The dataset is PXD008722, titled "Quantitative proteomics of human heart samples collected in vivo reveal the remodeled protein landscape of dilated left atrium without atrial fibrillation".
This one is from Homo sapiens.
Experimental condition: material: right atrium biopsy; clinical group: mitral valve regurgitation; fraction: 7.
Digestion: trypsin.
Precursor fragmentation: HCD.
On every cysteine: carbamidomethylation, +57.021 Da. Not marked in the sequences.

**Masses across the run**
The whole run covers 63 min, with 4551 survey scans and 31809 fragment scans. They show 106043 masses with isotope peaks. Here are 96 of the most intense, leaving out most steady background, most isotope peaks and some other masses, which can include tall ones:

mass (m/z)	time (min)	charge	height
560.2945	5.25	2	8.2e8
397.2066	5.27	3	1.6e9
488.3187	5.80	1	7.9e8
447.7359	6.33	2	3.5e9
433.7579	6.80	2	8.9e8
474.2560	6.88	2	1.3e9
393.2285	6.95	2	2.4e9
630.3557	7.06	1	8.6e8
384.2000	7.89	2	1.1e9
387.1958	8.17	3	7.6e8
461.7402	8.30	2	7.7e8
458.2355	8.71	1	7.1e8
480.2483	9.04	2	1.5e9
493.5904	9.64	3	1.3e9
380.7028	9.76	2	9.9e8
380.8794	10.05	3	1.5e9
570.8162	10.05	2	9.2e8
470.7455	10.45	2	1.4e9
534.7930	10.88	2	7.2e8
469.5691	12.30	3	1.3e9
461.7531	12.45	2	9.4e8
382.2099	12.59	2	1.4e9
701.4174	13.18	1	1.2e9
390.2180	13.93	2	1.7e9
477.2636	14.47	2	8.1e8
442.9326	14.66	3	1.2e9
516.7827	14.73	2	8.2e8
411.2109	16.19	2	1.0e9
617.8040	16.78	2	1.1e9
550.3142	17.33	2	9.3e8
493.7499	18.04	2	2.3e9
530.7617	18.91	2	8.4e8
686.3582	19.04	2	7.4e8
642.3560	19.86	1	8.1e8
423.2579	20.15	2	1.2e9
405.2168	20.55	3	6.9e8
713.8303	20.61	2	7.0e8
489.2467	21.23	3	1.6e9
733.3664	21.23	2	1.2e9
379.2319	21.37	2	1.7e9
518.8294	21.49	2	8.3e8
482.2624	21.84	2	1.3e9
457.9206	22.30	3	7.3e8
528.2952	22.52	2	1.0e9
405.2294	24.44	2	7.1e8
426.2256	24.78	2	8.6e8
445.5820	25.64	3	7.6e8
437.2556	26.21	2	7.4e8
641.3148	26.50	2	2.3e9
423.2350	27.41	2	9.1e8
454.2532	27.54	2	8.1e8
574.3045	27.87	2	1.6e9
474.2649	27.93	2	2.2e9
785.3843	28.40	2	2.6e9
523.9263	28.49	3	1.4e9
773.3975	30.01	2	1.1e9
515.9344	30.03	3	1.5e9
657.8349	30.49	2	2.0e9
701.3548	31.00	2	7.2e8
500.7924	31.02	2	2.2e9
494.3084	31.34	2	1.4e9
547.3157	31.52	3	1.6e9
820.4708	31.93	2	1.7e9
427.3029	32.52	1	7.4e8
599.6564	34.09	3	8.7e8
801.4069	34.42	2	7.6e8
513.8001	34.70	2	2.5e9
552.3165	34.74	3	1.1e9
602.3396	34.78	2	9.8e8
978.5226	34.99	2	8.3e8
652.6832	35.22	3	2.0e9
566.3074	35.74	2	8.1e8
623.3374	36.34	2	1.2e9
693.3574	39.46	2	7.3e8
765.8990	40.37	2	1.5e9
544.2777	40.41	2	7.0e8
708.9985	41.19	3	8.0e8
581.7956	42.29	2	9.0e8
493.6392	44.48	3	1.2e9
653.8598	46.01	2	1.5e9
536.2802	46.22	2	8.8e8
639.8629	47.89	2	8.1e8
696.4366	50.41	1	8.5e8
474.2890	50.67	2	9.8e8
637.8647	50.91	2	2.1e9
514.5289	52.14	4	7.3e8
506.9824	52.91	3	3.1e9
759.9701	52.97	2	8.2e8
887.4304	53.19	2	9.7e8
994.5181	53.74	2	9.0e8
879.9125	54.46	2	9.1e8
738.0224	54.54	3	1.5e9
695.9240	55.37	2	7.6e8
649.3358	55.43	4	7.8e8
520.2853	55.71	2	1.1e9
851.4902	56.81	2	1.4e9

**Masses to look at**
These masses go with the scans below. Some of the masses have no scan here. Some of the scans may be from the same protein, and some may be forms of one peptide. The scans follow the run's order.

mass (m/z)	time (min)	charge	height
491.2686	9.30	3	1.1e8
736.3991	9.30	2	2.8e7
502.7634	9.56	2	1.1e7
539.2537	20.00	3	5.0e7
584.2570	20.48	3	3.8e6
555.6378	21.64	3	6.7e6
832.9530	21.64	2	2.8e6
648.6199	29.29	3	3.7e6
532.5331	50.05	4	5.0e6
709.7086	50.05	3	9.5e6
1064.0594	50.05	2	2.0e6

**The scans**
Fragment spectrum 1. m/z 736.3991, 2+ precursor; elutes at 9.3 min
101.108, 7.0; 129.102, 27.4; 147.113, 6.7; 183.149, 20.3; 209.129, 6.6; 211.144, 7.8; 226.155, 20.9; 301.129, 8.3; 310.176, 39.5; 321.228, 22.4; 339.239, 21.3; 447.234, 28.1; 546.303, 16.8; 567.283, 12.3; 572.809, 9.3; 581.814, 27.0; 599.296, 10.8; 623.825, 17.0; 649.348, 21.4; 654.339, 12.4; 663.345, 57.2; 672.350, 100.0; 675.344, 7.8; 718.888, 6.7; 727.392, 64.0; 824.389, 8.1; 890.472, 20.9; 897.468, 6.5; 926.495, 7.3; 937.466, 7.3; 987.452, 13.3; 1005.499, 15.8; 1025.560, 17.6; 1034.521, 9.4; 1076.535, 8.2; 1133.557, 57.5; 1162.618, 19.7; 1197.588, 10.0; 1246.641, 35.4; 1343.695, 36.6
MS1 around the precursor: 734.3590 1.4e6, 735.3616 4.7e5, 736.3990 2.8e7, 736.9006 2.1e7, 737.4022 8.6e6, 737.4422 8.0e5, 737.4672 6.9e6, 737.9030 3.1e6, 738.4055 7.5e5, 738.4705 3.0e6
Peak annotations:
- y1+, 147.113
- y2+, 310.176
- y3+, 447.234
- y4+, 546.303
- y5+, 675.344
- y7+, 890.472
- y8+, 1005.499
- y9+, 1076.535
- y10+, 1133.557
- y10++, 567.283
- y11+, 1246.641
- y11++, 623.825
- y12+, 1343.695
- y12++, 672.350
- b2+, 226.155
- b3+, 339.239
- b9+, 926.495
- b10+, 1025.560
- b11+, 1162.618
- b11++, 581.814
- b12++, 663.345
- y1-H2O+, 129.102
- b2-NH3+, 209.129
- b3-H2O+, 321.228
- b11-H2O++, 572.809
- b12-H2O++, 654.339
- a1+, 101.108
- precursor-H2O++, 727.392
- internal-PI-CO, 183.149
- internal-PI, 211.144
- internal-HY, 301.129
Candidate: KPIGADSKEVHYK
Confidence in the match: high, 99%
From: Isoform 5 of Four and a half LIM domains protein 1 (FHL1, Q13642-5) (or a close relative)

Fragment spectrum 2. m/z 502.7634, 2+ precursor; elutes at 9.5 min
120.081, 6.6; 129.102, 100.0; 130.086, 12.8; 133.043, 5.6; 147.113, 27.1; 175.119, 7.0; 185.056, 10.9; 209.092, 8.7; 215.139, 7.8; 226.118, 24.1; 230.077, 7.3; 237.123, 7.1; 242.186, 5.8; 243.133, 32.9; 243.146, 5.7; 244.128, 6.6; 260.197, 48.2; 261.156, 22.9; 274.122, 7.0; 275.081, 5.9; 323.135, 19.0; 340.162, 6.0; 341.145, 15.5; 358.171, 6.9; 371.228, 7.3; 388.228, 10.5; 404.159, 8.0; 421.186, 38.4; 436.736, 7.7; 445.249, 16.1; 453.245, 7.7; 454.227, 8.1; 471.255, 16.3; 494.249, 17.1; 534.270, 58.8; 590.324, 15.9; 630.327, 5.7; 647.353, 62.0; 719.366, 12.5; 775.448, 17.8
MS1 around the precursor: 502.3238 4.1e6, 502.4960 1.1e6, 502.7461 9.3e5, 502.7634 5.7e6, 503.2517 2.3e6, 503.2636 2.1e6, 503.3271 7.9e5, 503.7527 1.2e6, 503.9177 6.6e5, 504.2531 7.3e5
Peak annotations:
- y1+, 147.113
- y2+, 261.156
- y3+, 421.186
- y4+, 534.270
- y5+, 647.353
- y6+, 775.448
- y6++, 388.228
- y7++, 445.249
- b2+, 230.077
- b3+, 358.171
- b4+, 471.255
- y1-H2O+, 129.102
- y1-NH3+, 130.086
- y2-H2O+, 243.146
- y2-NH3+, 244.128
- y3-NH3+, 404.159
- y5-NH3+, 630.327
- y7-NH3++, 436.736
- b3-H2O+, 340.162
- b3-NH3+, 341.145
- b4-H2O+, 453.245
- b4-NH3+, 454.227
- precursor-NH3++, 494.249
- internal-KI, 242.186
- internal-LC, 274.122
- internal-CN, 275.081
- imm. C(cam), 133.043
Candidate: DNKILCNK
Confidence in the match: high, 99%
From: Isoform 5 of Four and a half LIM domains protein 1 (FHL1, Q13642-5) (or a close relative)

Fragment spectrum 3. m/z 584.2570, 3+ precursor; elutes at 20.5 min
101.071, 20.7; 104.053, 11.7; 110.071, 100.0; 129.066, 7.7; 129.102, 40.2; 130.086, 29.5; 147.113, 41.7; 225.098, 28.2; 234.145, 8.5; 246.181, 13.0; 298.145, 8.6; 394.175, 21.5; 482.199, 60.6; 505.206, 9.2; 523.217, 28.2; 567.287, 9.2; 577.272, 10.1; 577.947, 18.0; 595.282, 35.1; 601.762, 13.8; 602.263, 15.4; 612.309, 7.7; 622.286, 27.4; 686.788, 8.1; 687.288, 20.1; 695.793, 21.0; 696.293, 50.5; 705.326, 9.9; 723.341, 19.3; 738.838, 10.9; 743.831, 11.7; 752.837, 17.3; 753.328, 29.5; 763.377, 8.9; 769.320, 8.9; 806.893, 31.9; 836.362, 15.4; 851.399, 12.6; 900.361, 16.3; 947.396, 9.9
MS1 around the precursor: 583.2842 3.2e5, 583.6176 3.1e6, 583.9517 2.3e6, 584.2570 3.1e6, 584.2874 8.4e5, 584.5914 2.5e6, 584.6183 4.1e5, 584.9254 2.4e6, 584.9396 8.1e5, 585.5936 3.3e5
Peak annotations:
- y1+, 147.113
- y2+, 234.145
- y3+, 394.175
- y4+, 523.217
- y5+, 622.286
- y6+, 753.328
- y7+, 900.361
- b2+, 225.098
- b5+, 482.199
- b6+, 595.282
- b6++, 298.145
- b7+, 723.341
- b8+, 851.399
- y1-H2O+, 129.102
- y1-NH3+, 130.086
- y4-H2O+, 505.206
- y7-CH4SO+, 836.362
- b6-H2O+, 577.272
- b7-H2O+, 705.326
- a6+, 567.287
- internal-AG, 129.066
- imm. Q, 101.071
- imm. M, 104.053
- imm. H, 110.071
Candidate: HSAGELQQM(ox)MVECSK
Confidence in the match: medium, 70%
Competing matches: HSAGELQQMM(ox)VECSK (very low, 30%)
The doubt is over which residue is modified.
From: Carnitine O-palmitoyltransferase 2, mitochondrial (CPT2, P23786)

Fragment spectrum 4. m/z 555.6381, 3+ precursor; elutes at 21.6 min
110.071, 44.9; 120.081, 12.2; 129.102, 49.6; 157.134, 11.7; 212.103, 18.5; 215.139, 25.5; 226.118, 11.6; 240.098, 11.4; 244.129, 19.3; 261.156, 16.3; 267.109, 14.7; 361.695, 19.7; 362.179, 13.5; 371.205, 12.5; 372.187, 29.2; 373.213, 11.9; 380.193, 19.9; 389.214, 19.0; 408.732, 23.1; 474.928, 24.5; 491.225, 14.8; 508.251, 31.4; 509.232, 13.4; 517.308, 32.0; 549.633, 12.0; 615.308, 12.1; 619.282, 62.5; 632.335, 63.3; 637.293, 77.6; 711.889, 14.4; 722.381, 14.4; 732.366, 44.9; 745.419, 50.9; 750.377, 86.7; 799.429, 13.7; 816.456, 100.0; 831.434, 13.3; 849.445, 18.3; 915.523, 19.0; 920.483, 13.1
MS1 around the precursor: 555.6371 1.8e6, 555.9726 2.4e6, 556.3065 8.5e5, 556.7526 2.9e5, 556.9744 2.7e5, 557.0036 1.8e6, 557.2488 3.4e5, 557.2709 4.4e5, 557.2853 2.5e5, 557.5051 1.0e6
Peak annotations:
- y2+, 261.156
- y3+, 389.214
- y4+, 517.308
- y5+, 632.335
- y6+, 745.419
- y6++, 373.213
- y7+, 816.456
- y7++, 408.732
- y8+, 915.523
- y12++, 711.889
- y12+++, 474.928
- b3+, 380.193
- b4+, 509.232
- b5+, 637.293
- b6+, 750.377
- b7+, 849.445
- b8+, 920.483
- y1-H2O+, 129.102
- y2-NH3+, 244.129
- y3-H2O+, 371.205
- y3-NH3+, 372.187
- y5-NH3+, 615.308
- y7-NH3+, 799.429
- b3-H2O+, 362.179
- b4-H2O+, 491.225
- b5-H2O+, 619.282
- b6-H2O+, 732.366
- b7-H2O+, 831.434
- a2+, 215.139
- a6+, 722.381
- precursor-H2O+++, 549.633
- internal-HE, 267.109
- internal-LHEQ, 508.251
- imm. H, 110.071
Candidate: ELHEQLVALDKQNK
Confidence in the match: high, 99%
From: Carnitine O-palmitoyltransferase 2, mitochondrial (CPT2, P23786)

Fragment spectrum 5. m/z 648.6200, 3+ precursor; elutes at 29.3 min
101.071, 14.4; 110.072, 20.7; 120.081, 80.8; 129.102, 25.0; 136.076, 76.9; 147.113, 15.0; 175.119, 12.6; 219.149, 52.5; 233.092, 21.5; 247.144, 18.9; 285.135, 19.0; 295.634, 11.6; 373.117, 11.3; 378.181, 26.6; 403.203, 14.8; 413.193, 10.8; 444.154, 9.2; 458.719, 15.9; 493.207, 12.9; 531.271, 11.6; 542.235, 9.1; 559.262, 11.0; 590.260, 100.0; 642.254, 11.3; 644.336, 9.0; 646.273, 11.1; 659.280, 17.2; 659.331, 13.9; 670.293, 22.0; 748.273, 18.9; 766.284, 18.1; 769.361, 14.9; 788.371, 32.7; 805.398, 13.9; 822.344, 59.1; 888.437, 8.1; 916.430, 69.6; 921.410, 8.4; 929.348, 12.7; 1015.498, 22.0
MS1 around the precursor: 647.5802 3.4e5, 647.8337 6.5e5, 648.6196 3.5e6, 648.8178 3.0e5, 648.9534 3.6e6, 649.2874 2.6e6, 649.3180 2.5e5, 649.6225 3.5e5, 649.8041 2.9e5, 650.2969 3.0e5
Peak annotations:
- y1+, 147.113
- y3+, 378.181
- y4+, 493.207
- y6+, 766.284
- y7+, 929.348
- b2+, 247.144
- b4+, 531.271
- b5+, 659.331
- b6+, 788.371
- b7+, 916.430
- b7++, 458.719
- b8+, 1015.498
- y1-H2O+, 129.102
- y6-H2O+, 748.273
- a2+, 219.149
- a7+, 888.437
- internal-FH, 285.135
- internal-FHQ, 413.193
- internal-FHQE, 542.235
- imm. Q, 101.071
- imm. H, 110.072
- imm. F, 120.081
- imm. Y, 136.076
Candidate: FVFHQEQVYCP(ox)DCAK
Confidence in the match: medium, 65%
Competing matches: another sequence or form (very low, 35%)
From: Isoform 5 of Four and a half LIM domains protein 1 (FHL1, Q13642-5) (or a close relative), if the peptide is right

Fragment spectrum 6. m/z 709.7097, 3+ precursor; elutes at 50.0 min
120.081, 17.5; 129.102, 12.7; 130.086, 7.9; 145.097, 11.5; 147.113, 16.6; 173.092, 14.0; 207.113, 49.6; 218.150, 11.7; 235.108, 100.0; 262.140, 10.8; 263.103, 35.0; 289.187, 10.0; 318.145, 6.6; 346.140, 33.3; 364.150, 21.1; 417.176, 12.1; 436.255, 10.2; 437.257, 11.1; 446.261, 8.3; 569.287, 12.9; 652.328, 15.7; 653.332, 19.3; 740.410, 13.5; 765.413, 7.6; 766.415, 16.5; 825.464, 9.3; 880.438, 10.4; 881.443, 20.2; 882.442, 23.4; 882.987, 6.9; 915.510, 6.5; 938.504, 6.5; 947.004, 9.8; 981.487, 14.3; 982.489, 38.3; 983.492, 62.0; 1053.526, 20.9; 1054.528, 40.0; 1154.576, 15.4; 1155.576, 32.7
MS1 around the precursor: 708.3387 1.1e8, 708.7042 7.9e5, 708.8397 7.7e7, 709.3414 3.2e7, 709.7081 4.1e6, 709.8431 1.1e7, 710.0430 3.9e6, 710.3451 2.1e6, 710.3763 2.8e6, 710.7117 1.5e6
Peak annotations:
- y1+, 147.113
- y2+, 262.140
- y4+, 446.261
- y8+, 915.510
- y13++, 740.410
- y15++, 825.464
- y17++, 947.004
- b2+, 235.108
- b3+, 364.150
- y1-H2O+, 129.102
- y1-NH3+, 130.086
- b3-H2O+, 346.140
- b18-NH3++, 982.489
- a2+, 207.113
- imm. F, 120.081
Candidate: SFENGIGKELHEQLVALDK
Confidence in the match: fairly high, 90%
From: Carnitine O-palmitoyltransferase 2, mitochondrial (CPT2, P23786)
Probable co-eluting peptide: DFTATDLSEFAAK (2+, m/z 708.34): y2+ 218.150, b2+ 263.103, y3+ 289.187, y4+ 436.255, y6+ 652.328, y7+ 765.413, y8+ 880.438, y9+ 981.487

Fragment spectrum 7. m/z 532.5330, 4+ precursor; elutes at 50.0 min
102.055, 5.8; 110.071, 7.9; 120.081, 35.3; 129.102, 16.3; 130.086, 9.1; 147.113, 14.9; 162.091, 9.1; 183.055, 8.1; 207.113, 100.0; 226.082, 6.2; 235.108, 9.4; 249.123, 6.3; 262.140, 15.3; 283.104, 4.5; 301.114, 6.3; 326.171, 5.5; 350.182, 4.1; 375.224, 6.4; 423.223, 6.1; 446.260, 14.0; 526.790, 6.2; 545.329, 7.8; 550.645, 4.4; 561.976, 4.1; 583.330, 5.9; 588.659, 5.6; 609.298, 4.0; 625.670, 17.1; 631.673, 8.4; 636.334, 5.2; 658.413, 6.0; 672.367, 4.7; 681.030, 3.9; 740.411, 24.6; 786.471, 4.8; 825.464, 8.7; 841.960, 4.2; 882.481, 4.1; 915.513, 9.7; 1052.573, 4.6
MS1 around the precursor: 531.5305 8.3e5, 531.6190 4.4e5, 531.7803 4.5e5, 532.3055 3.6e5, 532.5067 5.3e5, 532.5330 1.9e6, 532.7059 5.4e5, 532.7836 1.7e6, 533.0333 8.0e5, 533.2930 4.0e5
The same neutral mass as scan 6, at another charge and at about the same time. Recurring here: scan 6's b2+, y1+, y2+, y4+, y8+, y13++ and y15++.
Peak annotations:
- y1+, 147.113
- y2+, 262.140
- y3+, 375.224
- y4+, 446.260
- y5+, 545.329
- y6+, 658.413
- y7+, 786.471
- y8+, 915.513
- y9+, 1052.573
- y9++, 526.790
- y10++, 583.330
- y13++, 740.411
- y15++, 825.464
- y15+++, 550.645
- y16++, 882.481
- y16+++, 588.659
- y17+++, 631.673
- b2+, 235.108
- y1-H2O+, 129.102
- y1-NH3+, 130.086
- a2+, 207.113
- internal-ENG-H2O, 283.104
- internal-ENG, 301.114
- imm. E, 102.055
- imm. H, 110.071
- imm. F, 120.081
Candidate: SFENGIGKELHEQLVALDK
Confidence in the match: high, 99%
From: Carnitine O-palmitoyltransferase 2, mitochondrial (CPT2, P23786)

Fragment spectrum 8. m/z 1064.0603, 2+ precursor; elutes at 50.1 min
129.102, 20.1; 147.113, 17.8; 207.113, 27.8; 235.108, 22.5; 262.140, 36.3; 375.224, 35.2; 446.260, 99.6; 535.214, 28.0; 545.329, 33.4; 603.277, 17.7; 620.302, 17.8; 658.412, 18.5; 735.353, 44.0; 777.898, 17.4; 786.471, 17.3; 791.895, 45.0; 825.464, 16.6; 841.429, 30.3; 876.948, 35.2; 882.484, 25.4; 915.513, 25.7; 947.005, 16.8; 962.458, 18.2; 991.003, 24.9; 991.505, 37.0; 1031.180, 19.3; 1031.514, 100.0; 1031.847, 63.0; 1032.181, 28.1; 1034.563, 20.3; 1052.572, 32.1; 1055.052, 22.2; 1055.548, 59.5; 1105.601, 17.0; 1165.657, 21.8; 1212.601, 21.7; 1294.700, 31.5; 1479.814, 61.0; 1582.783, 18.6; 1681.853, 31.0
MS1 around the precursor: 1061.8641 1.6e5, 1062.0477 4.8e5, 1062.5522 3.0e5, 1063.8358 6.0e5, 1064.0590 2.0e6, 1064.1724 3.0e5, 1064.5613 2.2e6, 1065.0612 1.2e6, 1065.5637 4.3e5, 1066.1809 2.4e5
The same neutral mass as scan 6, at another charge and at about the same time. Shared peaks include that scan's b2+, y1+, y2+, y4+, y8+, y15++ and y17++.
Peak annotations:
- y1+, 147.113
- y2+, 262.140
- y3+, 375.224
- y4+, 446.260
- y5+, 545.329
- y6+, 658.412
- y7+, 786.471
- y8+, 915.513
- y9+, 1052.572
- y10+, 1165.657
- y11+, 1294.700
- y13+, 1479.814
- y15++, 825.464
- y16++, 882.484
- y17++, 947.005
- b2+, 235.108
- b5+, 535.214
- b9+, 962.458
- b11+, 1212.601
- b13++, 735.353
- b14+, 1582.783
- b14++, 791.895
- b15+, 1681.853
- b15++, 841.429
- b16++, 876.948
- b18++, 991.003
- y1-H2O+, 129.102
- y9-H2O+, 1034.563
- a2+, 207.113
- precursor-H2O++, 1055.052
- precursor-NH3++, 1055.548
- b18++ iso1, 991.505
Candidate: SFENGIGKELHEQLVALDK
Confidence in the match: high, 99%
From: Carnitine O-palmitoyltransferase 2, mitochondrial (CPT2, P23786)

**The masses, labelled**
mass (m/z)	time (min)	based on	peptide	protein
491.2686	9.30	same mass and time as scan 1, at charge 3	KPIGADSKEVHYK	FHL1 (or a close relative)
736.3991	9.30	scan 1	KPIGADSKEVHYK	FHL1 (or a close relative)
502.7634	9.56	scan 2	DNKILCNK	FHL1 (or a close relative)
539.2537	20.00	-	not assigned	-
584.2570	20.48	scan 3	HSAGELQQM(ox)MVECSK (site uncertain)	CPT2
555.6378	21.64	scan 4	ELHEQLVALDKQNK	CPT2
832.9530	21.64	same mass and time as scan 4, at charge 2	ELHEQLVALDKQNK	CPT2
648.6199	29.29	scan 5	FVFHQEQVYCP(ox)DCAK (uncertain)	FHL1 (or a close relative), if the peptide is right
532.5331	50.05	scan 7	SFENGIGKELHEQLVALDK	CPT2
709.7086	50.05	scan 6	SFENGIGKELHEQLVALDK	CPT2
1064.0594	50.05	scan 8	SFENGIGKELHEQLVALDK	CPT2

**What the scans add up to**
- Scans 1 and 2: 2 peptides of Isoform 5 of Four and a half LIM domains protein 1 (FHL1, Q13642-5). These scans cover residues 61-73 and 100-107 of its 296 residues. Each could also come from a close relative. Scan 5 may belong here too.
- Scans 3, 4, 6, 7 and 8: 3 peptides of Carnitine O-palmitoyltransferase 2, mitochondrial (CPT2, P23786). These scans cover residues 86-107 and 523-537 of its 658 residues.